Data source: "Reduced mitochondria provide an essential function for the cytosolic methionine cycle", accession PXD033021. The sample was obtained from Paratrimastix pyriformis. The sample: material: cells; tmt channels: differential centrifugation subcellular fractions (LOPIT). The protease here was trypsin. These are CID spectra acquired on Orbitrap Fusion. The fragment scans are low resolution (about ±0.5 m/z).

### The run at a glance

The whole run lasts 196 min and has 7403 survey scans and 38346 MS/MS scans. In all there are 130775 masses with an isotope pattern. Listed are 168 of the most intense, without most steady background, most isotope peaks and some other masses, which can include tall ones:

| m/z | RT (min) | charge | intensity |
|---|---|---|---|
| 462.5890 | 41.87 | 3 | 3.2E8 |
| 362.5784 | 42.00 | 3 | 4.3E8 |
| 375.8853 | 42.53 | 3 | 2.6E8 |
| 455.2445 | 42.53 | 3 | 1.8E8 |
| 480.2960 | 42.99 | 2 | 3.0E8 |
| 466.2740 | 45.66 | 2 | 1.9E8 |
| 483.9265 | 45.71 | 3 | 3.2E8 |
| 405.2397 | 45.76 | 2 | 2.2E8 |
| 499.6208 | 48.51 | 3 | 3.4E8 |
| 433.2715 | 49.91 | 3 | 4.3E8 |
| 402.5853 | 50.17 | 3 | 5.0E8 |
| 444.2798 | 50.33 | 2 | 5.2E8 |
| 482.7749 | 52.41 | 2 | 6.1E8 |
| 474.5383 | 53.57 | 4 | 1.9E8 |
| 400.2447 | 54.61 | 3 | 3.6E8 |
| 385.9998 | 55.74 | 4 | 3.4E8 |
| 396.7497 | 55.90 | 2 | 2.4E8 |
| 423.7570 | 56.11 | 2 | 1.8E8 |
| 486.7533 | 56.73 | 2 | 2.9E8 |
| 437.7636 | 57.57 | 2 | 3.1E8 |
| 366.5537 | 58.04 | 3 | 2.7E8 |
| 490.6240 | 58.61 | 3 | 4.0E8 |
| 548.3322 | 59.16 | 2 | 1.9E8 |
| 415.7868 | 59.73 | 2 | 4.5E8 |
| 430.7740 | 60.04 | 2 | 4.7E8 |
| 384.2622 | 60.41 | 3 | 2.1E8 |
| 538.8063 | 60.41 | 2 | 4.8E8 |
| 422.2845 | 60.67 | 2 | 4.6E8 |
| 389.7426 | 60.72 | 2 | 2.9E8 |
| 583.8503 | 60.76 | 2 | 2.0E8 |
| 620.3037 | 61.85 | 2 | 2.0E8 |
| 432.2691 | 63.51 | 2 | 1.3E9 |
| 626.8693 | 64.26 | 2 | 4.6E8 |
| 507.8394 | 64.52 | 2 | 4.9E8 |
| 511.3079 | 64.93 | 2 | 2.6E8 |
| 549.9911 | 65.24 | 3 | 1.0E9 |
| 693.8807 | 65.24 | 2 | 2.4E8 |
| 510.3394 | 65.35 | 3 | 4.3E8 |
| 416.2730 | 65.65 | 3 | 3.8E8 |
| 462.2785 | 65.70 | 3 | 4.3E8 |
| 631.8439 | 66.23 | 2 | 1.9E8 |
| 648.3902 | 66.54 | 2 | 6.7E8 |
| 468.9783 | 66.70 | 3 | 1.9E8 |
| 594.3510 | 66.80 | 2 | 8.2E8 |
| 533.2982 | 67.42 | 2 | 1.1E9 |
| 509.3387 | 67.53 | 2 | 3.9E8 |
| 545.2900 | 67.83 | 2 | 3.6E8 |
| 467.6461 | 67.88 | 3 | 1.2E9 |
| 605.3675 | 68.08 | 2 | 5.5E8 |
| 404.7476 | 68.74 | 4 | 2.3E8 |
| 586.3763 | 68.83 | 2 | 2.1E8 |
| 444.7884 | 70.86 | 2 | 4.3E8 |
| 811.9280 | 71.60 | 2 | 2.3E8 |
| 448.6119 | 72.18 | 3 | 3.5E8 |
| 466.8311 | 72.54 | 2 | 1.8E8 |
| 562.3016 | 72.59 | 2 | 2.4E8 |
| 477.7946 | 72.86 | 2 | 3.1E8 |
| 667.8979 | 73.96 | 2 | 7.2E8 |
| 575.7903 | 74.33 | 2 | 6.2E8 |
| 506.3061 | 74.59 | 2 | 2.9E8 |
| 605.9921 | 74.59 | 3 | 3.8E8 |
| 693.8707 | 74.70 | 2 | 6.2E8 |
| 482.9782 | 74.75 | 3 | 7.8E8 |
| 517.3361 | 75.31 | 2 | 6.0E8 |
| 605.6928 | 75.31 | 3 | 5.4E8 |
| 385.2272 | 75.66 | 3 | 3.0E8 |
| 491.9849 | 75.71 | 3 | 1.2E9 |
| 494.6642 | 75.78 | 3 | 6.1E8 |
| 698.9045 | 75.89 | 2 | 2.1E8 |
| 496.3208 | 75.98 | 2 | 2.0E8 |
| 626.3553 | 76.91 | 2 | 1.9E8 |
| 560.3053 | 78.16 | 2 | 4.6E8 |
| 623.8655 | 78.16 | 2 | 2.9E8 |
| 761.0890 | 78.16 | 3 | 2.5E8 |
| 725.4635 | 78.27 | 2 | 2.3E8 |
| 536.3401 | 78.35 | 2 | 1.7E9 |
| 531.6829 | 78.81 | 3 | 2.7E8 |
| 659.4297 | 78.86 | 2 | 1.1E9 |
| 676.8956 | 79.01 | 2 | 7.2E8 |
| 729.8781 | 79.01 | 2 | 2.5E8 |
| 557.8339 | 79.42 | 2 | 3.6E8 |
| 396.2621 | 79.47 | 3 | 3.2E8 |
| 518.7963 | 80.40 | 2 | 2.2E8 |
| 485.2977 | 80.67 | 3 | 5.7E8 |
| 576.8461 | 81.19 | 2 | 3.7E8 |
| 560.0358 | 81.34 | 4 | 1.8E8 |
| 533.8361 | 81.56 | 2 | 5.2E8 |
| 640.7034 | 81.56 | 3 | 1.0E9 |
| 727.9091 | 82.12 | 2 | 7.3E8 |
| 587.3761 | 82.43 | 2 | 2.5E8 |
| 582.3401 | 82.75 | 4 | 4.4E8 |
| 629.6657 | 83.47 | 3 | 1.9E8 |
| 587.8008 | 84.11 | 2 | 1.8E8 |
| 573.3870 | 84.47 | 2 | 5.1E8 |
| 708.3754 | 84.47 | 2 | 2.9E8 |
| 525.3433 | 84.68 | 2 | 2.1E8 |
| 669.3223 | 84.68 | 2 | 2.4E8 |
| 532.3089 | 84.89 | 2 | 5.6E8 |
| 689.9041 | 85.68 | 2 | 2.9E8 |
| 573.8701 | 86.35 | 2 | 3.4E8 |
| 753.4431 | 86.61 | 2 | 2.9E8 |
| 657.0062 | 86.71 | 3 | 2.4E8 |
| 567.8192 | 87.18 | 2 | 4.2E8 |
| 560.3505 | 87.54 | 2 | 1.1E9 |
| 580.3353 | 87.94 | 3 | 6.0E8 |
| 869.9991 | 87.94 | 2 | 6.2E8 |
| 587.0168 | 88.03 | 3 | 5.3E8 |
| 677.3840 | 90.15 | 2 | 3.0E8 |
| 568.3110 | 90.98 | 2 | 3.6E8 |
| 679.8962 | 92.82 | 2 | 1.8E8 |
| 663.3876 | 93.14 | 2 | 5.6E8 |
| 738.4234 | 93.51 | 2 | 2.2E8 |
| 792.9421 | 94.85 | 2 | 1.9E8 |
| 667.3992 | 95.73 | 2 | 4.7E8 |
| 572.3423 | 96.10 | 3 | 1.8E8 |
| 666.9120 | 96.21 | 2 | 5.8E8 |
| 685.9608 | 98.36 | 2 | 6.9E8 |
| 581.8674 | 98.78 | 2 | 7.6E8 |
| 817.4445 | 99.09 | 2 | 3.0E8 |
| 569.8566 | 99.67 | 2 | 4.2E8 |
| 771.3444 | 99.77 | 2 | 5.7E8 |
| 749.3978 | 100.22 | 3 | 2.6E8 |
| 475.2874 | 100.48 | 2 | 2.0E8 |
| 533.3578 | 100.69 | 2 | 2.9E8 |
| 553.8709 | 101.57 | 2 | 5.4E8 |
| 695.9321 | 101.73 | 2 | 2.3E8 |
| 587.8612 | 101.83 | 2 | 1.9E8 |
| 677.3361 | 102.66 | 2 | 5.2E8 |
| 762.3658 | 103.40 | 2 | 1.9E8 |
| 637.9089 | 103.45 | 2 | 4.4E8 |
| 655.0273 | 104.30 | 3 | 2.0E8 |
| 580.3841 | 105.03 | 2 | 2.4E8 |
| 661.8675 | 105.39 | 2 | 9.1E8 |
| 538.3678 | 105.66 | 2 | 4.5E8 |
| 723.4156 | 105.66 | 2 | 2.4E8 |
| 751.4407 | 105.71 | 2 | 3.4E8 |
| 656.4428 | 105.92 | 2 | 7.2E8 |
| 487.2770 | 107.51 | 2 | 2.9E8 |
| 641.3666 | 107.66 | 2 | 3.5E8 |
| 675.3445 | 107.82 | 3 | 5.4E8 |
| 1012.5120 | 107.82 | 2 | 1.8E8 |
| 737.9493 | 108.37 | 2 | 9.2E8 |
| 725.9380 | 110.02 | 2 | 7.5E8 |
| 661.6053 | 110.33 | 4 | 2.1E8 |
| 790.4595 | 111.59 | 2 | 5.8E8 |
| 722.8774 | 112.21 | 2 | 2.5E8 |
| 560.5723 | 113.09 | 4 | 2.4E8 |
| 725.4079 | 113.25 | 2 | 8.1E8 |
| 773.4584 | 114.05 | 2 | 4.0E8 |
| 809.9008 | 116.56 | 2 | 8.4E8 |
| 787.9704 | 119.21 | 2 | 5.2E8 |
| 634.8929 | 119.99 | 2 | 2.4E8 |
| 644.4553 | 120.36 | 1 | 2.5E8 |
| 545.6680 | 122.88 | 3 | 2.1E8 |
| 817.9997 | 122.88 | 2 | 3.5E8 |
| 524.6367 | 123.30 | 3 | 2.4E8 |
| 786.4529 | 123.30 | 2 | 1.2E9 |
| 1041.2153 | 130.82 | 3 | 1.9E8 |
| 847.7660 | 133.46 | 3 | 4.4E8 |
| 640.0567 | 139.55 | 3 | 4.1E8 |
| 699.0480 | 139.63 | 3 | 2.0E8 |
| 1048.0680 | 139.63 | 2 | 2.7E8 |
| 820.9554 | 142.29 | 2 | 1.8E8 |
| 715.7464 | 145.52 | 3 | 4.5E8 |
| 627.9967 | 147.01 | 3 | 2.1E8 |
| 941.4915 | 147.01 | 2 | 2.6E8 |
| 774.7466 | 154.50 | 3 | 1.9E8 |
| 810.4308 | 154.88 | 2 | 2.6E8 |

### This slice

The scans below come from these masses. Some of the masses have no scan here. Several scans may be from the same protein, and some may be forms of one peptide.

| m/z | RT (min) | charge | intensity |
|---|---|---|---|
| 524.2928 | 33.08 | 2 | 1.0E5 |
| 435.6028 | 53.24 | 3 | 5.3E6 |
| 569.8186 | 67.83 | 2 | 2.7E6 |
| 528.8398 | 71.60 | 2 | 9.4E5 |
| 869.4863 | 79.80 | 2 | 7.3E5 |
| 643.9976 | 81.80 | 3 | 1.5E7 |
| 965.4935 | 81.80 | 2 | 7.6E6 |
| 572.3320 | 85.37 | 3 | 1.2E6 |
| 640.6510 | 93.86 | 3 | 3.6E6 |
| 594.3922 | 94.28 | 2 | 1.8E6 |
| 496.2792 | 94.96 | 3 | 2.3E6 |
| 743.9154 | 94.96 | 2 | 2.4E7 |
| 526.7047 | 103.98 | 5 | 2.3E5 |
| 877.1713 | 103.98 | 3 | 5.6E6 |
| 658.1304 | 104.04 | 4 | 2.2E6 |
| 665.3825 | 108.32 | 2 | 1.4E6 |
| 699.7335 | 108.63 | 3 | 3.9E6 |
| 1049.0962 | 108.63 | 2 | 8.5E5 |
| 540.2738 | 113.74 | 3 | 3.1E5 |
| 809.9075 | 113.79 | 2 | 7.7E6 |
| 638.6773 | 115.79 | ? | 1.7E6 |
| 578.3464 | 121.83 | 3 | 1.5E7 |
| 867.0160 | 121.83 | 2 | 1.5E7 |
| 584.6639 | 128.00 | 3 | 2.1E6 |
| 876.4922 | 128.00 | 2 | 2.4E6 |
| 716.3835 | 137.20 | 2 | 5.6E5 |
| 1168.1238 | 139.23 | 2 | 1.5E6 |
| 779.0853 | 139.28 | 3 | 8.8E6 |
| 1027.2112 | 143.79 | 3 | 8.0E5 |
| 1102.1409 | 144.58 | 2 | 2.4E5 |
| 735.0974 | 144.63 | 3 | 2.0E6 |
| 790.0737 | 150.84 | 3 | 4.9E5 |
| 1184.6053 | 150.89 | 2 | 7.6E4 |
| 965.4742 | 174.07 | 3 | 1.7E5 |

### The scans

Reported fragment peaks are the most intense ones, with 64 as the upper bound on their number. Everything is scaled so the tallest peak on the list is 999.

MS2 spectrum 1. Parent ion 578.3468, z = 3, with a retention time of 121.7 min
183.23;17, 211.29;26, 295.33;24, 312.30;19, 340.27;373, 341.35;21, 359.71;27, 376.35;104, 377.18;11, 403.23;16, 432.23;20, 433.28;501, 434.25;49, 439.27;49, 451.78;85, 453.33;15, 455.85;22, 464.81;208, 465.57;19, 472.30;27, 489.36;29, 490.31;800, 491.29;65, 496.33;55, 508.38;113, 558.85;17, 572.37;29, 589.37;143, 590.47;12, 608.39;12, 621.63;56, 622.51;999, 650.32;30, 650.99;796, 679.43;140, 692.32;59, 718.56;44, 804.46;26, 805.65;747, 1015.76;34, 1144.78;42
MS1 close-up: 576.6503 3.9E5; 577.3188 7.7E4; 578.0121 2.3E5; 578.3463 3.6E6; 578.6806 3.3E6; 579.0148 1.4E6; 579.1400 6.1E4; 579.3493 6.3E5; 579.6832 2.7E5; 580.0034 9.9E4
Peak identities: 376.35 = y1 +K[TMT6plex], 433.28 = y2 +G, 490.31 = y3 +G, 589.37 = y4 +V, 295.33 = y4^2, 718.56 = y5 +E, 359.71 = y5^2, 464.81 = y7^2 +PL, 621.63 = b3 +[TMT6plex]-EVY, 692.32 = b4 +A, 805.65 = b5 +L, 451.78 = b6^2 +P, 1015.76 = b7 +L, 508.38 = b7^2, 1144.78 = b8 +E, 622.51 = b9^2 +V, 650.99 = b10^2 +G, 679.43 = b11^2 +G, 472.30 = y3-18, 455.85 = y7-18^2, 377.18 = y1+i, 434.25 = y2+i, 491.29 = y3+i, 590.47 = y4+i
Likeliest peptide: [TMT6plex]-EVYALPLEVGGK[TMT6plex]
Est. probability: 99%
Runners-up: n/a
From: Dipeptidyl aminopeptidase B (PAPYR_5203, A0ABQ8UI67)

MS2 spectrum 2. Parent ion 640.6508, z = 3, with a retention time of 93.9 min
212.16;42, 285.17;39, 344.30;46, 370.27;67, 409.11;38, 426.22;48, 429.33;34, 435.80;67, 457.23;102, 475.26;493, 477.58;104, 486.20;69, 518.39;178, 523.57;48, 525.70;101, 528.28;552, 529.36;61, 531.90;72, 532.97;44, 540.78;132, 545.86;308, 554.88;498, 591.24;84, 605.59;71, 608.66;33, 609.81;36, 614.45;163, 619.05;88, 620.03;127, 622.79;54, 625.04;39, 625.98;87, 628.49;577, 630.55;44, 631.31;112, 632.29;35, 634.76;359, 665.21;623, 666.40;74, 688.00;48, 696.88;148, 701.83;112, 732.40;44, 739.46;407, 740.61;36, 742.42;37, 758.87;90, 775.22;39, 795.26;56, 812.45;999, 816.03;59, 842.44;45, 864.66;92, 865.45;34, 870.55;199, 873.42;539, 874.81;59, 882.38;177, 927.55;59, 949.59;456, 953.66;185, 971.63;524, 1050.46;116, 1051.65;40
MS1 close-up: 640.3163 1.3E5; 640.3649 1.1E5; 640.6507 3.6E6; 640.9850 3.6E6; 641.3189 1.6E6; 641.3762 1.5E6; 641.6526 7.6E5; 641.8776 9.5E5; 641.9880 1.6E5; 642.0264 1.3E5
Peak identities: 518.39 = y4, 665.21 = y5 +F, 812.45 = y6 +F, 949.59 = y7 +H, 475.26 = y7^2, 1050.46 = y8 +T, 525.70 = y8^2, 591.24 = y9^2 +M, 696.88 = y11^2 +PN, 732.40 = y12^2 +A, 344.30 = b1 +[TMT6plex]-N, 457.23 = b2 +L, 528.28 = b3 +A, 739.46 = b5 +PN, 870.55 = b6 +M, 971.63 = b7 +T, 554.88 = b8^2 +H, 628.49 = b9^2 +F, 701.83 = b10^2 +F, 758.87 = b11^2 +N, 816.03 = b12^2 +N, 873.42 = b13^2 +D, 477.58 = b7-18^2, 545.86 = b8-18^2, 864.66 = b13-18^2, 429.33 = a2, 634.76 = parent-18^3, 529.36 = b3+i, 666.40 = y5+i, 740.61 = b5+i, 1051.65 = y8+i
Likeliest peptide: [TMT6plex]-NLAPNMTHFFNNDR
Est. probability: 99%
Runners-up: n/a
From: Mast cell surface antigen-1 (PAPYR_2747, A0ABQ8UVW8)

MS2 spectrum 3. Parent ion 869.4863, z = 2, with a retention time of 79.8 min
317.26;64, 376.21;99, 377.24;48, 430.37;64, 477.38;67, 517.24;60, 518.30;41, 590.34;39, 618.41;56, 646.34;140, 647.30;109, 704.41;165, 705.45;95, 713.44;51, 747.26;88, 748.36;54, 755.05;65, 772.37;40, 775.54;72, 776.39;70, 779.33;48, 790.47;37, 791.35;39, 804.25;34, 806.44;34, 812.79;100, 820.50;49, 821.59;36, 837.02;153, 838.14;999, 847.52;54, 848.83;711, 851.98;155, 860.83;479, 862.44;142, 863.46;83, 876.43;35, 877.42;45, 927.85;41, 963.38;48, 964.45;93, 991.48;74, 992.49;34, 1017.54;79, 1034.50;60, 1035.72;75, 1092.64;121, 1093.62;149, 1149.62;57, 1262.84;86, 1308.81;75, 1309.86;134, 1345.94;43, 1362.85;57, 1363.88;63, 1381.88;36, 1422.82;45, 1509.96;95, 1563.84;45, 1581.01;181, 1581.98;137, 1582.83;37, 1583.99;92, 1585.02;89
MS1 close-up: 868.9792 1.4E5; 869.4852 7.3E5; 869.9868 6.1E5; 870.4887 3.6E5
Peak identities: 376.21 = y1 +K[TMT6plex], 477.38 = y2 +T, 590.34 = y3 +L, 704.41 = y5 +GG, 775.54 = y6 +A, 862.44 = y7 +S, 991.48 = y8 +E, 1092.64 = y9 +T, 317.26 = b1 +[TMT6plex]-S, 430.37 = b2 +L, 517.24 = b3 +S, 646.34 = b4 +E, 747.26 = b5 +T, 876.43 = b6 +E, 963.38 = b7 +S, 1034.50 = b8 +A, 618.41 = a4, 860.83 = parent-18^2, 705.45 = y5+i, 748.36 = b5+i, 863.46 = y7+i, 992.49 = y8+i
Likeliest peptide: [TMT6plex]-SLSETESAGGLTK[TMT6plex]
Est. probability: 99%
Runners-up: n/a
From: Dipeptidyl aminopeptidase B (PAPYR_5203, A0ABQ8UI67)

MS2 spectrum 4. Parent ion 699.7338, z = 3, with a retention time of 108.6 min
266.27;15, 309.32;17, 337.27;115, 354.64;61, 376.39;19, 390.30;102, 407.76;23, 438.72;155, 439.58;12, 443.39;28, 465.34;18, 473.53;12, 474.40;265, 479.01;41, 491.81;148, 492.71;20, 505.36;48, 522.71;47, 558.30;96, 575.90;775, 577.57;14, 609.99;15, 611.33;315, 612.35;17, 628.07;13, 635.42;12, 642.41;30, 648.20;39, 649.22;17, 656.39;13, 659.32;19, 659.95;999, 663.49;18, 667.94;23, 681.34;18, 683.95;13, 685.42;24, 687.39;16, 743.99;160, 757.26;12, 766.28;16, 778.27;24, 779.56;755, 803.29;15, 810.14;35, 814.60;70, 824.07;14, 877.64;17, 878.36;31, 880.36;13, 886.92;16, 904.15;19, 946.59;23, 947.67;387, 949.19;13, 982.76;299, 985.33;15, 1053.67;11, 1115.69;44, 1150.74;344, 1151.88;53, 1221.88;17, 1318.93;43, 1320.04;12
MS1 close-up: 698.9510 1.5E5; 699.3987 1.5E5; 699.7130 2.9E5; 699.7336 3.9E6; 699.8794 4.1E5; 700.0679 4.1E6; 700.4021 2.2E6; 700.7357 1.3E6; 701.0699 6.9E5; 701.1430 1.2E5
Peak identities: 814.60 = y8, 407.76 = y8^2, 982.76 = y10 +PA, 491.81 = y10^2, 1053.67 = y11 +A, 1150.74 = y12 +P, 575.90 = y12^2, 1318.93 = y14 +PA, 659.95 = y14^2, 743.99 = y16^2 +PA, 443.39 = b3 +[TMT6plex]-AAA, 390.30 = b7^2, 438.72 = b8^2 +P, 947.67 = b9 +A, 474.40 = b9^2, 1115.69 = b11 +PA, 558.30 = b11^2, 611.33 = y13^2 or b5, 779.56 = b7 or y17^2, 1151.88 = y12+i, 1320.04 = y14+i
Likeliest peptide: [TMT6plex]-AAAPAPAPAPAPAPGMAGILR
Est. probability: 90%
Runners-up: n/a
From: Mast cell surface antigen-1 (PAPYR_2747, A0ABQ8UVW8)

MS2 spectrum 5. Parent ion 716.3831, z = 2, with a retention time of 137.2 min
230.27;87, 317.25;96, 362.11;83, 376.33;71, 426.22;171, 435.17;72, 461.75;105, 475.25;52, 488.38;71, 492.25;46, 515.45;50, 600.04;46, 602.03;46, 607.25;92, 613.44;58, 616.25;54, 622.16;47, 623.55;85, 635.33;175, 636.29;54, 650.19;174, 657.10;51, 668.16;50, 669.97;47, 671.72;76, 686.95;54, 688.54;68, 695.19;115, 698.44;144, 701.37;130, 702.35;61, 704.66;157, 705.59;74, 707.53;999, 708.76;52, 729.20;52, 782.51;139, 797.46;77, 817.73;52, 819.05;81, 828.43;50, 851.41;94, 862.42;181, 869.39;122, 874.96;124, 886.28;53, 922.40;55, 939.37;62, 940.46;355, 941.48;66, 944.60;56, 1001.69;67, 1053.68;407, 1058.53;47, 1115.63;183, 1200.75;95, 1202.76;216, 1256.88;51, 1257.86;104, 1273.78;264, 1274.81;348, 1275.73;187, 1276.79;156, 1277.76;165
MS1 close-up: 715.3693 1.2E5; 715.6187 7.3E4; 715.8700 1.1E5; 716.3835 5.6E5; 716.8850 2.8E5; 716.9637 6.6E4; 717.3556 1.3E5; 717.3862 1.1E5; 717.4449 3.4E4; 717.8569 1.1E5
Peak identities: 492.25 = y4, 650.19 = y6 +SA, 797.46 = y7 +F, 944.60 = y8 +F, 1001.69 = y9 +G, 1058.53 = y10 +G, 1115.63 = y11 +G, 317.25 = b1 +[TMT6plex]-S, 488.38 = b4 +GGG, 635.33 = b5 +F, 782.51 = b6 +F, 869.39 = b7 +S, 940.46 = b8 +A, 1053.68 = b9 +L, 1200.75 = b10 +F, 1257.86 = b11 +G, 362.11 = y3-17, 475.25 = y4-17, 851.41 = b7-18, 922.40 = b8-18, 607.25 = a5, 707.53 = parent-18^2, 636.29 = b5+i, 941.48 = b8+i
Likeliest peptide: [TMT6plex]-SGGGFFSALFGR
Est. probability: 99%
Runners-up: n/a
From: Mast cell surface antigen-1 (PAPYR_2747, A0ABQ8UVW8)

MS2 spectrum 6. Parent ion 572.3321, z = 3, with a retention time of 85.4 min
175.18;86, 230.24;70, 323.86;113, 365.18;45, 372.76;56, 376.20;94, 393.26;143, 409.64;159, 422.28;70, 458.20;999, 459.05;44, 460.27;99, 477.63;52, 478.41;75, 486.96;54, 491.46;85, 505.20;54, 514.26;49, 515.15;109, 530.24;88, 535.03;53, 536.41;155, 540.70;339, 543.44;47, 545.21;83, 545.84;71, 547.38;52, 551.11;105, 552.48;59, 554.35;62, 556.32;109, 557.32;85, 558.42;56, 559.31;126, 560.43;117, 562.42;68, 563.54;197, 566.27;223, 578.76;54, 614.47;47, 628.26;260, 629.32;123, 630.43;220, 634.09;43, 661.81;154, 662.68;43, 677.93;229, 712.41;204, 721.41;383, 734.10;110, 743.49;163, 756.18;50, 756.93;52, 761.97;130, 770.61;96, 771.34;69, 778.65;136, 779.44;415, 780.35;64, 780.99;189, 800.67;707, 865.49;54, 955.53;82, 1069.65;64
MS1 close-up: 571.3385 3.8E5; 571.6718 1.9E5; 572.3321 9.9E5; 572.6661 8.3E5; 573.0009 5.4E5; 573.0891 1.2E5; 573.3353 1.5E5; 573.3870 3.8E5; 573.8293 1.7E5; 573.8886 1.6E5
Peak identities: 175.18 = y1 +R, 460.27 = y4 +VSV, 559.31 = y5 +V, 630.43 = y6 +A, 800.67 = y8 +GL, 1069.65 = y11 +PGD, 409.64 = y12^3 +R, 661.81 = y13^2 +P, 393.26 = b1 +[TMT6plex]-Y, 323.86 = b3^2 +PR, 543.44 = b8^2, 578.76 = b9^2 +A, 677.93 = b11^2 +VV, 721.41 = b12^2 +S, 712.41 = b12-18^2, 761.97 = b13-18^2, 365.18 = a1, 458.20 = y9^2 or b6^2, 628.26 = b10^2 or b3-18, 743.49 = b4 or y7, 955.53 = y10-17 or b7-17
Likeliest peptide: [TMT6plex]-YPRPGDGLAVVSVR
Est. probability: 99%
Runners-up: n/a
From: Dipeptidyl aminopeptidase B (PAPYR_5203, A0ABQ8UI67)

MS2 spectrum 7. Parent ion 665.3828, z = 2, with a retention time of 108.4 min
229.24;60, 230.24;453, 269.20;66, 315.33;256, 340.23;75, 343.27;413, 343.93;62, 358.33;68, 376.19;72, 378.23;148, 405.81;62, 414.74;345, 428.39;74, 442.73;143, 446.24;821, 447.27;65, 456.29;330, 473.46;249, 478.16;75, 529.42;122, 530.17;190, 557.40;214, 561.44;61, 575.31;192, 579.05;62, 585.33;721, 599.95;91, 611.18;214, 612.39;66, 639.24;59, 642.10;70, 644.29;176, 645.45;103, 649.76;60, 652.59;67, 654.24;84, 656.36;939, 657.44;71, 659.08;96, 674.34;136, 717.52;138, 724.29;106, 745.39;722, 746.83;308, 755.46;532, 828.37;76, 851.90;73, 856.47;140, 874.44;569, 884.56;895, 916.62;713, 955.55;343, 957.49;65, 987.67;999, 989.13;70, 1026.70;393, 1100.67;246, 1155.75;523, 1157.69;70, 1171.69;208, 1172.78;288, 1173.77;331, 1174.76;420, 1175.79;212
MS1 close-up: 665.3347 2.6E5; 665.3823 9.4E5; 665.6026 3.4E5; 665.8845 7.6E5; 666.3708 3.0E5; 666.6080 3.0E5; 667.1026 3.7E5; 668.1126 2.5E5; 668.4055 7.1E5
Peak identities: 446.24 = y4, 575.31 = y5 +E, 674.34 = y6 +V, 745.39 = y7 +A, 874.44 = y8 +E, 987.67 = y9 +L, 343.27 = b1 +[TMT6plex]-L, 456.29 = b2 +L, 585.33 = b3 +E, 755.46 = b5 +AV, 884.56 = b6 +E, 955.55 = b7 +A, 1026.70 = b8 +A, 1155.75 = b9 +E, 358.33 = y3-17, 856.47 = y8-18, 315.33 = a1, 428.39 = a2, 557.40 = a3, 447.27 = y4+i
Likeliest peptide: [TMT6plex]-LLEAVEAAER
Est. probability: 99%
Runners-up: n/a
From: non-specific serine/threonine protein kinase (PAPYR_9255, A0ABQ8U8W4)

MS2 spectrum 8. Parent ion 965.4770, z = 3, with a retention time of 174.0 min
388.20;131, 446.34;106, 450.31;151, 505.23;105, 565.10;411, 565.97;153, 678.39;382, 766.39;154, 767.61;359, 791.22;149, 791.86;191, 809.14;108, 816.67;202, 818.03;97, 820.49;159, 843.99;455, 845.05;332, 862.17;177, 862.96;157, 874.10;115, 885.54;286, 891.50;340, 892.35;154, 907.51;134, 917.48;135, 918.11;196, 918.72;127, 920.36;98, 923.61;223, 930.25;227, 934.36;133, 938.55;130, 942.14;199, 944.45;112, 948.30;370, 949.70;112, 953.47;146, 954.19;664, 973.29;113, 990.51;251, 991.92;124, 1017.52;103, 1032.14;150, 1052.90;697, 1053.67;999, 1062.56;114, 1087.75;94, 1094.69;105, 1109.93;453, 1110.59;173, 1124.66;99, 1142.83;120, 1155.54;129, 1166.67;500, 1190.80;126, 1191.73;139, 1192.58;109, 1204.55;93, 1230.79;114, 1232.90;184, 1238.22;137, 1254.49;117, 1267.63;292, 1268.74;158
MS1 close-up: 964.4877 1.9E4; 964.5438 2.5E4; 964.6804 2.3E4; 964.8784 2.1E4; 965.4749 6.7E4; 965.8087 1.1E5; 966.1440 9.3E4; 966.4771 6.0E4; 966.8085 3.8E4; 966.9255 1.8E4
Peak identities: 450.31 = y4, 565.10 = y5 +D, 678.39 = y6 +L, 990.51 = y9 +QAL, 954.19 = y18^2, 388.20 = b2 +[TMT6plex]-GT, 820.49 = b6, 891.50 = b7 +A, 1230.79 = b10 +PEL, 917.48 = b16^2, 1052.90 = b19^2 +AQA, 843.99 = b15-18^2, 565.97 = y5+i, 892.35 = b7+i
Likeliest peptide: [TMT6plex]-GTPGFMAPELC[Carbamidomethyl]AATAEAQALLDSGMR
Est. probability: 90%
Runners-up: n/a
From: non-specific serine/threonine protein kinase (PAPYR_9255, A0ABQ8U8W4)

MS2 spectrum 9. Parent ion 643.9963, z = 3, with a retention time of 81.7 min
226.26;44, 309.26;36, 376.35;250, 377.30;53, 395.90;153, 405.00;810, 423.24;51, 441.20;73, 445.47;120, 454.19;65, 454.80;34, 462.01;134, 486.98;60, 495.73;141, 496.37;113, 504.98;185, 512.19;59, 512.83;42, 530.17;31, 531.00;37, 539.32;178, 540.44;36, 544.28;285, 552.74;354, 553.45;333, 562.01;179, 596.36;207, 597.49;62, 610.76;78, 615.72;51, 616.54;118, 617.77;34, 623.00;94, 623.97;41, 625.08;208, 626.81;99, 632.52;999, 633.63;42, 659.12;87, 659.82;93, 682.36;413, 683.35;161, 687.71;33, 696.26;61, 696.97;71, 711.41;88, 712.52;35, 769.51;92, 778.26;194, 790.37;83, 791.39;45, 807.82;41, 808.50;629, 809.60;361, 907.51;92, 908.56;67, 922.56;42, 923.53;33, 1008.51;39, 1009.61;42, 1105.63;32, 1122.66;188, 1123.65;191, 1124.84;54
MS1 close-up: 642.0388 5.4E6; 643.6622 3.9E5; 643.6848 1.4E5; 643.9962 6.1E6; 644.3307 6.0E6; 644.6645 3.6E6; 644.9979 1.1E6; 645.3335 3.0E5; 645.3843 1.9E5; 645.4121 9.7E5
Peak identities: 376.35 = y1 +K[TMT6plex], 539.32 = y2 +Y, 596.36 = y3 +G, 711.41 = y4 +D, 808.50 = y5 +P, 405.00 = y5^2, 922.56 = y6 +N, 462.01 = y6^2, 625.08 = y9^2 +PQT, 769.51 = y12^2 +MGT, 682.36 = b4, 907.51 = b6 +PQ, 454.19 = b6^2, 1008.51 = b7 +T, 504.98 = b7^2, 1122.66 = b8 +N, 562.01 = b8^2, 696.26 = b11^2 +PDG, 778.26 = b12^2 +Y, 790.37 = y5-18, 445.47 = b6-18^2, 495.73 = b7-18^2, 552.74 = b8-18^2, 659.12 = b10-18^2, 377.30 = y1+i, 540.44 = y2+i, 597.49 = y3+i, 683.35 = b4+i, 712.52 = y4+i, 791.39 = y5-18+i, 809.60 = y5+i, 908.56 = b6+i
Likeliest peptide: [TMT6plex]-YMGTPQTNPDGYK[TMT6plex]
Est. probability: 99%
Runners-up: n/a
From: Dipeptidyl aminopeptidase B (PAPYR_5203, A0ABQ8UI67)

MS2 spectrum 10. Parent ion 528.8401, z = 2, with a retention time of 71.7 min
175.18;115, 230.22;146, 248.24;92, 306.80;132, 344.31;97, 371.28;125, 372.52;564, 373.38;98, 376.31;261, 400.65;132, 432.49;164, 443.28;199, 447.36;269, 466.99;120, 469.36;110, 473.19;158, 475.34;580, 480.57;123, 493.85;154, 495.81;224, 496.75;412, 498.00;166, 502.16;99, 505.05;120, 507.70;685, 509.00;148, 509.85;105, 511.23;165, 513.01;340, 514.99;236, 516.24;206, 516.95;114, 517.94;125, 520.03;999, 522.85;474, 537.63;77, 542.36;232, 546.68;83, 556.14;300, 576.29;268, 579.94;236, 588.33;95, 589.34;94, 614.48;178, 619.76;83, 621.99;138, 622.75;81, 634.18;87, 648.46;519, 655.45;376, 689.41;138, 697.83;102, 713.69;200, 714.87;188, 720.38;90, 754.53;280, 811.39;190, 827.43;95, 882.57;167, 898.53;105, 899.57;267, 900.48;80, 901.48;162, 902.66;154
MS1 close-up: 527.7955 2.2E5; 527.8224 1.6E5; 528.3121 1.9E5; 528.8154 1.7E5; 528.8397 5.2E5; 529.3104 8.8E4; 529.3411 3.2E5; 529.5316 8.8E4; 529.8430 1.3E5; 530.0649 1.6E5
Peak identities: 175.18 = y1 +R, 614.48 = y6, 344.31 = b1 +[TMT6plex]-N, 443.28 = b2 +V, 542.36 = b3 +V, 655.45 = b4 +L, 754.53 = b5 +V, 882.57 = b7 +GA, 520.03 = parent-18^2
Likeliest peptide: [TMT6plex]-NVVLVGAR
Est. probability: 99%
Runners-up: n/a
From: Uncharacterized protein (PAPYR_2432, A0ABQ8UUF1)

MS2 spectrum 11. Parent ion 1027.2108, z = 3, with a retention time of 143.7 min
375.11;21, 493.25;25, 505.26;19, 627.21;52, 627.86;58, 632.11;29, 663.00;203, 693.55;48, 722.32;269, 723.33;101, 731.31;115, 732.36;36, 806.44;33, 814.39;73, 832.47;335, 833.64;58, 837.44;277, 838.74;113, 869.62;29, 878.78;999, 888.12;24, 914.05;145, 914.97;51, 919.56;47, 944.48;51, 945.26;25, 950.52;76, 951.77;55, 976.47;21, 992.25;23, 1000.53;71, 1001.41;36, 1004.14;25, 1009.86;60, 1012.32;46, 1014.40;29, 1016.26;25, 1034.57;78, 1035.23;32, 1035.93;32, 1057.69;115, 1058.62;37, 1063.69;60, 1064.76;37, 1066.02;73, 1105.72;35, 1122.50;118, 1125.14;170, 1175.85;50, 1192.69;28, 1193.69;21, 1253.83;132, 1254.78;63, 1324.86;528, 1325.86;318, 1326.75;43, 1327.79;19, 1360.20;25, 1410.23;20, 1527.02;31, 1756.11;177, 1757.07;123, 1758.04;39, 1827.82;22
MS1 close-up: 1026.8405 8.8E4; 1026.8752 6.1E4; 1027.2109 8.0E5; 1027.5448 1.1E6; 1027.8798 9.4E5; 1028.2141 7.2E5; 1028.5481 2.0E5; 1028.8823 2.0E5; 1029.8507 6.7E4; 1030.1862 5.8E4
Peak identities: 375.11 = y3 +LSR, 722.32 = y6 +PSY, 837.44 = y7 +D, 950.52 = y8 +L, 1063.69 = y9 +I, 1192.69 = y10 +E, 1756.11 = y15, 878.78 = y15^2, 914.05 = y16^2 +A, 1012.32 = y18^2 +PV, 731.31 = b5, 832.47 = b6 +T, 1000.53 = b8 +PA, 1057.69 = b9 +G, 1253.83 = b11 +PV, 1324.86 = b12 +A, 663.00 = b12^2, 888.12 = b16^2, 944.48 = b17^2 +L, 1122.50 = b20^2 +EIL, 869.62 = y15-18^2, 814.39 = b6-18, 723.33 = y6+i, 732.36 = b5+i, 833.64 = b6+i, 1001.41 = b8+i, 1058.62 = b9+i, 1064.76 = y9+i, 1193.69 = y10+i, 1254.78 = b11+i, 1325.86 = b12+i, 1757.07 = y15+i
Likeliest peptide: [TMT6plex]-SGEEVTPAGPVAPPQQLEILDPSYLSR
Est. probability: 99%
Runners-up: n/a
From: Uncharacterized protein (PAPYR_9435, A0ABQ8UAZ2)

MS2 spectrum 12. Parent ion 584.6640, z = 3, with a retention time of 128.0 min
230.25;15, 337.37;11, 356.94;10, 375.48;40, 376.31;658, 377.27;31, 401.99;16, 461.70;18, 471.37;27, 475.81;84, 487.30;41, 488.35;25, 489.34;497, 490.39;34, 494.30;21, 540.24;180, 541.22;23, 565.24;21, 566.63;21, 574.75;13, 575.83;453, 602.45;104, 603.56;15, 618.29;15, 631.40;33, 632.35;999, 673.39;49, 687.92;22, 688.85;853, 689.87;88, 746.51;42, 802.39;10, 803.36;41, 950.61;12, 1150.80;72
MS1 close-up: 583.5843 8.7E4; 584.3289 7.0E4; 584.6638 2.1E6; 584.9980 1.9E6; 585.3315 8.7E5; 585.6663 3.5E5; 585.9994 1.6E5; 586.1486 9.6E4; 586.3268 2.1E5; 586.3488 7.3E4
Peak identities: 376.31 = y1 +K[TMT6plex], 489.34 = y2 +L, 602.45 = y3 +I, 673.39 = y4 +A, 487.30 = b3 +[TMT6plex]-DAA, 746.51 = b5 +VC[Carbamidomethyl], 803.36 = b6 +G, 540.24 = b8^2 +FE, 575.83 = b9^2 +A, 632.35 = b10^2 +I, 688.85 = b11^2 +L, 471.37 = y2-18, 377.27 = y1+i, 490.39 = y2+i, 603.56 = y3+i
Likeliest peptide: [TMT6plex]-DAAVC[Carbamidomethyl]GFEAILK[TMT6plex]
Est. probability: 99%
Runners-up: n/a
From: Mast cell surface antigen-1 (PAPYR_2747, A0ABQ8UVW8)

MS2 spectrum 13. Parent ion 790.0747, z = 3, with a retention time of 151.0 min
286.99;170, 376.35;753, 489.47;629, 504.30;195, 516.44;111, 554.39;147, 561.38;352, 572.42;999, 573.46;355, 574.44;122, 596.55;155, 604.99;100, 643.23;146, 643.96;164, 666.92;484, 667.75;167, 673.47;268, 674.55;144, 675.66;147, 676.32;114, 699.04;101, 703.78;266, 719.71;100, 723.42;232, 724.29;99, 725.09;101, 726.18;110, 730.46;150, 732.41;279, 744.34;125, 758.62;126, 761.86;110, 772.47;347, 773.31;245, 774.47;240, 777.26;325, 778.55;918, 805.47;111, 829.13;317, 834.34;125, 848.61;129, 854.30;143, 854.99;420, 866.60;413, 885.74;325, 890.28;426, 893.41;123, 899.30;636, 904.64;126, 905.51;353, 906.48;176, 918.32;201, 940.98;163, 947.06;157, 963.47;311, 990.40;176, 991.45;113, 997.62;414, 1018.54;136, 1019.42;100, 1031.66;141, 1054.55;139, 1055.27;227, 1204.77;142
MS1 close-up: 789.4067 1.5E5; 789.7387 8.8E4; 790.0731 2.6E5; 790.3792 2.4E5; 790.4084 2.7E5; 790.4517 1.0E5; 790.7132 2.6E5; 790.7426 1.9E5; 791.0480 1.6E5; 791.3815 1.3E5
Peak identities: 376.35 = y1 +K[TMT6plex], 572.42 = y3 +PV, 673.47 = y4 +T, 730.46 = y5 +G, 732.41 = y11^2, 643.23 = b6, 905.51 = b8 +YV, 1018.54 = b9 +L, 1204.77 = b10 +W, 726.18 = b12^2 +DM, 848.61 = b15^2 +STG, 1031.66 = y8-18, 286.99 = y3^2 or b5^2, 554.39 = b5-18 or y3-18, 899.30 = y14^2 or b16^2, 573.46 = y3+i, 674.55 = y4+i, 906.48 = b8+i, 1019.42 = b9+i
Likeliest peptide: NQESIAYVLWDMSTGTPVK[TMT6plex]
Est. probability: 99%
Runners-up: n/a
From: Dipeptidyl aminopeptidase B (PAPYR_5203, A0ABQ8UI67)

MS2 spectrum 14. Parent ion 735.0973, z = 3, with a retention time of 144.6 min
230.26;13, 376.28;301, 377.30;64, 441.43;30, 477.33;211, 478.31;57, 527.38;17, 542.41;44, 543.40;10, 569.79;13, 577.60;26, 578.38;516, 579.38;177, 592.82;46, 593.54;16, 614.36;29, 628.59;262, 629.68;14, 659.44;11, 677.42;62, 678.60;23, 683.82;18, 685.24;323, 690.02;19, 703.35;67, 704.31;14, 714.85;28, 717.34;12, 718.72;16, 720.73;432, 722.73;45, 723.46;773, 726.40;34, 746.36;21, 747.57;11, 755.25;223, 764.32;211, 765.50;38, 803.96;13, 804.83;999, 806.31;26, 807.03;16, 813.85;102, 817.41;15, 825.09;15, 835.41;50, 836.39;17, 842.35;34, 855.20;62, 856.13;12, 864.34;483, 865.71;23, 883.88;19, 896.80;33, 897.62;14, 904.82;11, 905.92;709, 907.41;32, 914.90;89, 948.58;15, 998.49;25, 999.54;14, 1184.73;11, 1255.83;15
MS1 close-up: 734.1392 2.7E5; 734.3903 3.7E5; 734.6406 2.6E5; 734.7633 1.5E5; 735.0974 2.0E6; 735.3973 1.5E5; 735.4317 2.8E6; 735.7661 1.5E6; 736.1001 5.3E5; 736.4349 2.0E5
Peak identities: 376.28 = y1 +K[TMT6plex], 477.33 = y2 +T, 578.38 = y3 +T, 677.42 = y4 +V, 835.41 = y6 +AS, 703.35 = y11^2, 614.36 = b4, 998.49 = b8, 592.82 = b9^2 +W, 628.59 = b10^2 +A, 685.24 = b11^2 +I, 720.73 = b12^2 +A, 813.85 = b14^2 +SV, 864.34 = b15^2 +T, 914.90 = b16^2 +T, 746.36 = y5-18, 755.25 = b13-18^2, 855.20 = b15-18^2, 764.32 = y5 or b13^2, 377.30 = y1+i, 478.31 = y2+i, 579.38 = y3+i, 678.60 = y4+i, 836.39 = y6+i, 999.54 = b8+i
Likeliest peptide: [TMT6plex]-ALLSPSAEWAIASVTTK[TMT6plex]
Est. probability: 99%
Runners-up: n/a
From: Dipeptidyl aminopeptidase B (PAPYR_5203, A0ABQ8UI67)

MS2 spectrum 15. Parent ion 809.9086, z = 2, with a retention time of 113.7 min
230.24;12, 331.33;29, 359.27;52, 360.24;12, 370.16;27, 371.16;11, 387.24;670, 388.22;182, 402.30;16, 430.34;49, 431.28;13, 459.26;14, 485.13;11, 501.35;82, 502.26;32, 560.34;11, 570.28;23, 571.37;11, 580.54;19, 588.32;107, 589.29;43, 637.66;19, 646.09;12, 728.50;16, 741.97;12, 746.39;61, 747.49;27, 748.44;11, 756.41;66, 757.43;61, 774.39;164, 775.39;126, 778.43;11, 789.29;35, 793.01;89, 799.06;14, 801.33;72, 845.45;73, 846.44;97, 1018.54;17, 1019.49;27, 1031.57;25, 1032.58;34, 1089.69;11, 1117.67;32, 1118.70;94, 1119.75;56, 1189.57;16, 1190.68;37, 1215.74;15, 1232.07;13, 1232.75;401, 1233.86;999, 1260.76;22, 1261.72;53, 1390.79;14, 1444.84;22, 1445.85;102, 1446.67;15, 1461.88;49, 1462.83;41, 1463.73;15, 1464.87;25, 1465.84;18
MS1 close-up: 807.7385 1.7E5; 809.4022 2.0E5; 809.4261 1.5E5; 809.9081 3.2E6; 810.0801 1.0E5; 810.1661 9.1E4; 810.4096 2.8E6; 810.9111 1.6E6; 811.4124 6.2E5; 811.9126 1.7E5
Peak identities: 387.24 = y3 +PDR, 502.26 = y4 +D, 845.45 = y7 +PFV, 1031.57 = y8 +W, 1118.70 = y9 +S, 1260.76 = y11 +AA, 359.27 = b1 +[TMT6plex]-E, 430.34 = b2 +A, 501.35 = b3 +A, 588.32 = b4 +S, 774.39 = b5 +W, 1018.54 = b7 +PF, 1117.67 = b8 +V, 1232.75 = b9 +D, 1444.84 = b11 +PD, 370.16 = y3-17, 570.28 = b4-18, 756.41 = b5-18, 331.33 = a1, 746.39 = a5, 360.24 = b1+i, 388.22 = y3+i, 431.28 = b2+i, 571.37 = b4-18+i, 589.29 = b4+i, 1119.75 = y9+i
Likeliest peptide: [TMT6plex]-EAASWPFVDPDR
Est. probability: 99%
Runners-up: n/a
From: Dipeptidyl aminopeptidase B (PAPYR_5203, A0ABQ8UI67)

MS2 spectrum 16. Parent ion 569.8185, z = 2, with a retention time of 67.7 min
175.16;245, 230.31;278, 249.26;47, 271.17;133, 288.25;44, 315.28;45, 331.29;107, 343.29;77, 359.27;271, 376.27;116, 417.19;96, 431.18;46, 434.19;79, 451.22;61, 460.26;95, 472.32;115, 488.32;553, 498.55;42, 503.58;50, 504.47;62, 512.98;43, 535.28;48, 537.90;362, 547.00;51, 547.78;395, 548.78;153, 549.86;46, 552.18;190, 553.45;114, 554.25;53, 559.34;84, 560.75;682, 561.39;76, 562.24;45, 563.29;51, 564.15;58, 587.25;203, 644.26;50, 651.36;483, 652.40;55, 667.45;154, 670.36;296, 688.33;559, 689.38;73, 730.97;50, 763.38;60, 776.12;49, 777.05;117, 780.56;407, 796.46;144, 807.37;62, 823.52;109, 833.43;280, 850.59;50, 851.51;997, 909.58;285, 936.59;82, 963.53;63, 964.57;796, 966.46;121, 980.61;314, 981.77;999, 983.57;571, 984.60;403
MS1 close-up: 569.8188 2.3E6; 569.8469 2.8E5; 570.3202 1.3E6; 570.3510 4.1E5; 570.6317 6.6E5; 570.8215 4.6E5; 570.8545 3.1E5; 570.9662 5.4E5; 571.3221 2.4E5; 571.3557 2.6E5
Peak identities: 175.16 = y1 +R, 288.25 = y2 +L, 451.22 = y3 +Y, 651.36 = y5 +VT, 780.56 = y6 +E, 359.27 = b1 +[TMT6plex]-E, 488.32 = b2 +E, 587.25 = b3 +V, 688.33 = b4 +T, 851.51 = b5 +Y, 964.57 = b6 +L, 271.17 = y2-17, 434.19 = y3-17, 535.28 = y4-17, 763.38 = y6-17, 670.36 = b4-18, 833.43 = b5-18, 331.29 = a1, 460.26 = a2, 559.34 = a3, 823.52 = a5, 936.59 = a6, 560.75 = parent-18^2, 652.40 = y5+i, 689.38 = b4+i
Likeliest peptide: [TMT6plex]-EEVTYLR
Est. probability: 99%
Runners-up: n/a
From: Uncharacterized protein (PAPYR_2432, A0ABQ8UUF1)

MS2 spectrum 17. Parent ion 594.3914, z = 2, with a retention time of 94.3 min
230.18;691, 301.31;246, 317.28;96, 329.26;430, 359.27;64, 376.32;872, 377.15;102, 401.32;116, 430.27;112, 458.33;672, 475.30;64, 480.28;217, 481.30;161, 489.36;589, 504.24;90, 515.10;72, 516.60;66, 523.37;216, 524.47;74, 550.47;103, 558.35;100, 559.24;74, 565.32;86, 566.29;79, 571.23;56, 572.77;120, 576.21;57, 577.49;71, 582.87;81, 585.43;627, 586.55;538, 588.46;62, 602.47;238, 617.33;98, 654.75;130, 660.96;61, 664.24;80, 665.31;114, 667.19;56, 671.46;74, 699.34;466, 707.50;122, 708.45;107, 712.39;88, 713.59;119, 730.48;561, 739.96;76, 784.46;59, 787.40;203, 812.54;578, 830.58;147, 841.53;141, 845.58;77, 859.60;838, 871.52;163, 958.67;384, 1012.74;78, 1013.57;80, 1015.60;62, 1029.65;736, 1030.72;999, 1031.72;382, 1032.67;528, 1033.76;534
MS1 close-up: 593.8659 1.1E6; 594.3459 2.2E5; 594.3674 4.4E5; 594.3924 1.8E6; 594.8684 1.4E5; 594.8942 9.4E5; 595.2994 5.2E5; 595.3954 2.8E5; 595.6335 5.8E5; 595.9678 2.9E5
Peak identities: none made
Likeliest peptide: unidentified

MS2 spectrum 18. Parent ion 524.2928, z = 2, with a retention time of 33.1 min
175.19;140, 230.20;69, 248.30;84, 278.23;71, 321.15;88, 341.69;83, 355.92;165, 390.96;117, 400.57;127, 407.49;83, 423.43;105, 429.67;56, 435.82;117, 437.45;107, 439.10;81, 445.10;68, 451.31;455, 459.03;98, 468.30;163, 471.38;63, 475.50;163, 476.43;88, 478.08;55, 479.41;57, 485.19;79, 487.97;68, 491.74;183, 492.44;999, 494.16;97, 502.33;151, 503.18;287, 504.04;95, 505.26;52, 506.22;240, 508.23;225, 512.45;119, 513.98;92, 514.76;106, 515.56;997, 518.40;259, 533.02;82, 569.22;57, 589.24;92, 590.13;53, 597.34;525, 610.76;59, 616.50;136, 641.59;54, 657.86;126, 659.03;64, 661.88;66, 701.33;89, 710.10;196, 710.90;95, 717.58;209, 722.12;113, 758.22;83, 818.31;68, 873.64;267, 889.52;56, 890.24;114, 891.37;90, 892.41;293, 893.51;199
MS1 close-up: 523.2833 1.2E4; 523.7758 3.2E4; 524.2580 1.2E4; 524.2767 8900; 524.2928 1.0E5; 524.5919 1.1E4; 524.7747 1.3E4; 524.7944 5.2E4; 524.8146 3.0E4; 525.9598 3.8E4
Peak identities: none made
Likeliest peptide: unknown

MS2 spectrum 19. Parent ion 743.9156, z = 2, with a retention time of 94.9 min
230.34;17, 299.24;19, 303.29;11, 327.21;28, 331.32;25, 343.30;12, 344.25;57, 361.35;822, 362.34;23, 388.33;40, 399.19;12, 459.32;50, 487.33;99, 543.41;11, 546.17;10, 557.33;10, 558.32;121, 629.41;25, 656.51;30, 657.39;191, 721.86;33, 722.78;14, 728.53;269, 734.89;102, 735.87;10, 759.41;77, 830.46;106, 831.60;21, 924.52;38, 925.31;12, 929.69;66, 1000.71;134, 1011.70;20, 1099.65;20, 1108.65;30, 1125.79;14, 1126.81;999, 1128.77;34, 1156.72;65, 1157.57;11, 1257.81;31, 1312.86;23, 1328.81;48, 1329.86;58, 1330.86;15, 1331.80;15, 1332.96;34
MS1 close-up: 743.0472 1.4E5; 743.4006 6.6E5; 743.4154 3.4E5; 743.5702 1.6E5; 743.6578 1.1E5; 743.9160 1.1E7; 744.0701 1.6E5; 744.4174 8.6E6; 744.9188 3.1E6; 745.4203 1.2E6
Peak identities: 361.35 = y2 +WR, 759.41 = y6, 830.46 = y7 +A, 929.69 = y8 +V, 1000.71 = y9 +A, 1156.72 = y11 +GV, 331.32 = b1 +[TMT6plex]-T, 388.33 = b2 +G, 487.33 = b3 +V, 558.32 = b4 +A, 657.39 = b5 +V, 728.53 = b6 +A, 924.52 = b8 +PV, 1011.70 = b9 +S, 1126.81 = b10 +D, 1312.86 = b11 +W, 344.25 = y2-17, 1108.65 = b10-18, 629.41 = a5, 734.89 = parent-18^2, 362.34 = y2+i, 831.60 = y7+i, 1157.57 = y11+i
Likeliest peptide: [TMT6plex]-TGVAVAPVSDWR
Est. probability: 99%
Runners-up: n/a
From: Dipeptidyl aminopeptidase B (PAPYR_5203, A0ABQ8UI67)

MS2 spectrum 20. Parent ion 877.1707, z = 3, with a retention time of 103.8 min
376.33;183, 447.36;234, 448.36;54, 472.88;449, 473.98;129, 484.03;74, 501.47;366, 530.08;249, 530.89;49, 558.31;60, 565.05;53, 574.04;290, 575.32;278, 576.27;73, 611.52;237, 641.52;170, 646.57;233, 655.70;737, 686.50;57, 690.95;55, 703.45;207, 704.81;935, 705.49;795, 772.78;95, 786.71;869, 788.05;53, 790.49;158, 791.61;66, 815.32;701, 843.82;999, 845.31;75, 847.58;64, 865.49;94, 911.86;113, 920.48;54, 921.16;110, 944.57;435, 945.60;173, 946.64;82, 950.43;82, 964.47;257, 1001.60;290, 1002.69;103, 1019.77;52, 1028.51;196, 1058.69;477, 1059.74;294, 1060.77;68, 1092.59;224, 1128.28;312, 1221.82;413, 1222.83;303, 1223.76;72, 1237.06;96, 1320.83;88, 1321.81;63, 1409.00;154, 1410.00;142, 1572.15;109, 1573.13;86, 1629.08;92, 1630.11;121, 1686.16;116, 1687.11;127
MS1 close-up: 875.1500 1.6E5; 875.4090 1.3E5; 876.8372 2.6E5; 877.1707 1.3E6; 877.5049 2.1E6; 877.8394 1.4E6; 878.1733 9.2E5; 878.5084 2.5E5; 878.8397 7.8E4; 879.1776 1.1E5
Peak identities: 376.33 = y1 +K[TMT6plex], 447.36 = y2 +A, 575.32 = y3 +Q, 703.45 = y4 +Q, 790.49 = y5 +S, 944.57 = y7 +PG, 472.88 = y7^2, 1001.60 = y8 +G, 501.47 = y8^2, 1058.69 = y9 +G, 530.08 = y9^2, 1221.82 = y10 +Y, 611.52 = y10^2, 1320.83 = y11 +V, 574.04 = b6^2, 655.70 = b7^2 +Y, 1409.00 = b8 +V, 704.81 = b8^2, 786.71 = b9^2 +Y, 1629.08 = b10 +G, 815.32 = b10^2, 843.82 = b11^2 +G, 920.48 = b13^2 +PG, 964.47 = b14^2 +S, 1028.51 = b15^2 +Q, 1092.59 = b16^2 +Q, 558.31 = y3-17, 686.50 = y4-17, 448.36 = y2+i, 576.27 = y3+i, 791.61 = y5+i, 945.60 = y7+i, 1002.69 = y8+i, 1222.83 = y10+i, 1321.81 = y11+i, 1410.00 = b8+i
Likeliest peptide: [TMT6plex]-K[TMT6plex]YPVLSYVYGGPGSQQAK[TMT6plex]
Est. probability: 99%
Runners-up: n/a
From: Dipeptidyl aminopeptidase B (PAPYR_5203, A0ABQ8UI67)

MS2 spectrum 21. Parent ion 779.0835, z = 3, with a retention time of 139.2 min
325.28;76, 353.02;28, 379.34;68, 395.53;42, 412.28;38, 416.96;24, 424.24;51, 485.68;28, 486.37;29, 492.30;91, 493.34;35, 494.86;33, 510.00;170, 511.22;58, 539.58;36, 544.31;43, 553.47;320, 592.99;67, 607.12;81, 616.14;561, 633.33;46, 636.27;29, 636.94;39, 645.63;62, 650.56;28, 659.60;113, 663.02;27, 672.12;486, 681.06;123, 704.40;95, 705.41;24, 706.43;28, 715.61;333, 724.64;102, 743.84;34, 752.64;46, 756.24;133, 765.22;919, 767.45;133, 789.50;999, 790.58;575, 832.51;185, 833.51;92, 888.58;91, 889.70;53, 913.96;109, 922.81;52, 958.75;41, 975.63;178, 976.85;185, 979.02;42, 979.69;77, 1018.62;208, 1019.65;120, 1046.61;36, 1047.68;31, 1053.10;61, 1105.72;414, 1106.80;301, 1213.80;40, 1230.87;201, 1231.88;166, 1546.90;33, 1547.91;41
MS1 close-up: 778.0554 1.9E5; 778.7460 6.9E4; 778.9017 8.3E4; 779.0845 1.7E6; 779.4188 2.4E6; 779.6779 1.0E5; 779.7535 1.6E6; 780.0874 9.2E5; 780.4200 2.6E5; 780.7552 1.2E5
Peak identities: 379.34 = y3 +FGR, 492.30 = y4 +I, 789.50 = y7 +PTV, 395.53 = y7^2, 888.58 = y8 +V, 975.63 = y9 +S, 1046.61 = y10 +A, 1230.87 = y12 +PS, 616.14 = y12^2, 659.60 = y13^2 +S, 752.64 = y14^2 +W, 486.37 = b2 +[TMT6plex]-QQ, 633.33 = b3 +F, 704.40 = b4 +A, 832.51 = b5 +Q, 1018.62 = b6 +W, 510.00 = b6^2, 1105.72 = b7 +S, 553.47 = b7^2, 645.63 = b9^2 +PS, 681.06 = b10^2 +A, 724.64 = b11^2 +S, 1546.90 = b12 +V, 979.02 = b16^2, 607.12 = y12-18^2, 650.56 = y13-18^2, 672.12 = b10-18^2, 715.61 = b11-18^2, 765.22 = b12-18^2, 493.34 = y4+i, 705.41 = b4+i, 790.58 = y7+i, 833.51 = b5+i, 889.70 = y8+i, 1019.65 = b6+i, 1106.80 = b7+i, 1231.88 = y12+i
Likeliest peptide: [TMT6plex]-QQFAQWSPSASVPTVIFGR
Est. probability: 99%
Runners-up: n/a
From: Dipeptidyl aminopeptidase B (PAPYR_5203, A0ABQ8UI67)

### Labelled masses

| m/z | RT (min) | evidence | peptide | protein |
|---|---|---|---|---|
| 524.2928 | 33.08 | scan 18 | unlabelled | - |
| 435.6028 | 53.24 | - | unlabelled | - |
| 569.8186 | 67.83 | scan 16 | [TMT6plex]-EEVTYLR | Uncharacterized protein (A0ABQ8UUF1) |
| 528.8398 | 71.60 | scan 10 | [TMT6plex]-NVVLVGAR | Uncharacterized protein (A0ABQ8UUF1) |
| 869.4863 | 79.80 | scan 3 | [TMT6plex]-SLSETESAGGLTK[TMT6plex] | Dipeptidyl aminopeptidase B (A0ABQ8UI67) |
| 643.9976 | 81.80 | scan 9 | [TMT6plex]-YMGTPQTNPDGYK[TMT6plex] | Dipeptidyl aminopeptidase B (A0ABQ8UI67) |
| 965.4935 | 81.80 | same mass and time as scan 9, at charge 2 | [TMT6plex]-YMGTPQTNPDGYK[TMT6plex] | Dipeptidyl aminopeptidase B (A0ABQ8UI67) |
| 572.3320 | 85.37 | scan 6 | [TMT6plex]-YPRPGDGLAVVSVR | Dipeptidyl aminopeptidase B (A0ABQ8UI67) |
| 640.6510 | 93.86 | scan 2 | [TMT6plex]-NLAPNMTHFFNNDR | Mast cell surface antigen-1 (A0ABQ8UVW8) |
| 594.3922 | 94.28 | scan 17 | unlabelled | - |
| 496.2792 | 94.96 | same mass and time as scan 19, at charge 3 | [TMT6plex]-TGVAVAPVSDWR | Dipeptidyl aminopeptidase B (A0ABQ8UI67) |
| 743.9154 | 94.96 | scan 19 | [TMT6plex]-TGVAVAPVSDWR | Dipeptidyl aminopeptidase B (A0ABQ8UI67) |
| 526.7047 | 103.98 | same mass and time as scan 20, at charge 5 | [TMT6plex]-K[TMT6plex]YPVLSYVYGGPGSQQAK[TMT6plex] | Dipeptidyl aminopeptidase B (A0ABQ8UI67) |
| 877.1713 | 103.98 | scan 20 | [TMT6plex]-K[TMT6plex]YPVLSYVYGGPGSQQAK[TMT6plex] | Dipeptidyl aminopeptidase B (A0ABQ8UI67) |
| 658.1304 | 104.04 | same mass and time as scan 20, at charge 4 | [TMT6plex]-K[TMT6plex]YPVLSYVYGGPGSQQAK[TMT6plex] | Dipeptidyl aminopeptidase B (A0ABQ8UI67) |
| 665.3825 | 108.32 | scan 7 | [TMT6plex]-LLEAVEAAER | non-specific serine/threonine protein kinase (A0ABQ8U8W4) |
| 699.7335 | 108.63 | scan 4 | [TMT6plex]-AAAPAPAPAPAPAPGMAGILR | Mast cell surface antigen-1 (A0ABQ8UVW8) |
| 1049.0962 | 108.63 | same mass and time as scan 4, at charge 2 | [TMT6plex]-AAAPAPAPAPAPAPGMAGILR | Mast cell surface antigen-1 (A0ABQ8UVW8) |
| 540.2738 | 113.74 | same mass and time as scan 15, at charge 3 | [TMT6plex]-EAASWPFVDPDR | Dipeptidyl aminopeptidase B (A0ABQ8UI67) |
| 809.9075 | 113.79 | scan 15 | [TMT6plex]-EAASWPFVDPDR | Dipeptidyl aminopeptidase B (A0ABQ8UI67) |
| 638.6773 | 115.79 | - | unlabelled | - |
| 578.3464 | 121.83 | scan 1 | [TMT6plex]-EVYALPLEVGGK[TMT6plex] | Dipeptidyl aminopeptidase B (A0ABQ8UI67) |
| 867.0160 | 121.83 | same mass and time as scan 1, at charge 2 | [TMT6plex]-EVYALPLEVGGK[TMT6plex] | Dipeptidyl aminopeptidase B (A0ABQ8UI67) |
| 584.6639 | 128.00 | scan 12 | [TMT6plex]-DAAVC[Carbamidomethyl]GFEAILK[TMT6plex] | Mast cell surface antigen-1 (A0ABQ8UVW8) |
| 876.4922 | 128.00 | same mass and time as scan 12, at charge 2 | [TMT6plex]-DAAVC[Carbamidomethyl]GFEAILK[TMT6plex] | Mast cell surface antigen-1 (A0ABQ8UVW8) |
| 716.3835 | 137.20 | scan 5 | [TMT6plex]-SGGGFFSALFGR | Mast cell surface antigen-1 (A0ABQ8UVW8) |
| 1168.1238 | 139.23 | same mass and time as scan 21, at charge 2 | [TMT6plex]-QQFAQWSPSASVPTVIFGR | Dipeptidyl aminopeptidase B (A0ABQ8UI67) |
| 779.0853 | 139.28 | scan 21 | [TMT6plex]-QQFAQWSPSASVPTVIFGR | Dipeptidyl aminopeptidase B (A0ABQ8UI67) |
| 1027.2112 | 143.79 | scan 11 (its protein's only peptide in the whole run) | [TMT6plex]-SGEEVTPAGPVAPPQQLEILDPSYLSR | Uncharacterized protein (A0ABQ8UAZ2) (rests on one peptide) |
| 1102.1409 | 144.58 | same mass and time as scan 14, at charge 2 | [TMT6plex]-ALLSPSAEWAIASVTTK[TMT6plex] | Dipeptidyl aminopeptidase B (A0ABQ8UI67) |
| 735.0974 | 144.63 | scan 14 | [TMT6plex]-ALLSPSAEWAIASVTTK[TMT6plex] | Dipeptidyl aminopeptidase B (A0ABQ8UI67) |
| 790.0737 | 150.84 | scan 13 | NQESIAYVLWDMSTGTPVK[TMT6plex] | Dipeptidyl aminopeptidase B (A0ABQ8UI67) |
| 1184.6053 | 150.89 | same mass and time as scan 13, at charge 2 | NQESIAYVLWDMSTGTPVK[TMT6plex] | Dipeptidyl aminopeptidase B (A0ABQ8UI67) |
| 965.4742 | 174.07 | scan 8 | [TMT6plex]-GTPGFMAPELC[Carbamidomethyl]AATAEAQALLDSGMR | non-specific serine/threonine protein kinase (A0ABQ8U8W4) |

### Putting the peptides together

- Scans 1, 3, 6, 9, 13, 14, 15, 19, 20 and 21: 10 peptides of Dipeptidyl aminopeptidase B (PAPYR_5203, A0ABQ8UI67). These scans cover residues 182-213, 301-314, 352-370, 459-470, 486-502, 570-587, 643-654, 681-692 and 702-714 of its 817 residues.
- Scans 2, 4, 5 and 12: 4 peptides of Mast cell surface antigen-1 (PAPYR_2747, A0ABQ8UVW8). These scans cover residues 60-71, 147-160, 723-734 and 848-868 of its 966 residues.
- Scans 7 and 8: 2 peptides of non-specific serine/threonine protein kinase (PAPYR_9255, A0ABQ8U8W4). These scans cover residues 375-400 and 476-485 of its 953 residues.
- Scans 10 and 16: 2 peptides of Uncharacterized protein (PAPYR_2432, A0ABQ8UUF1). These scans cover residues 7-13 and 226-233 of its 422 residues.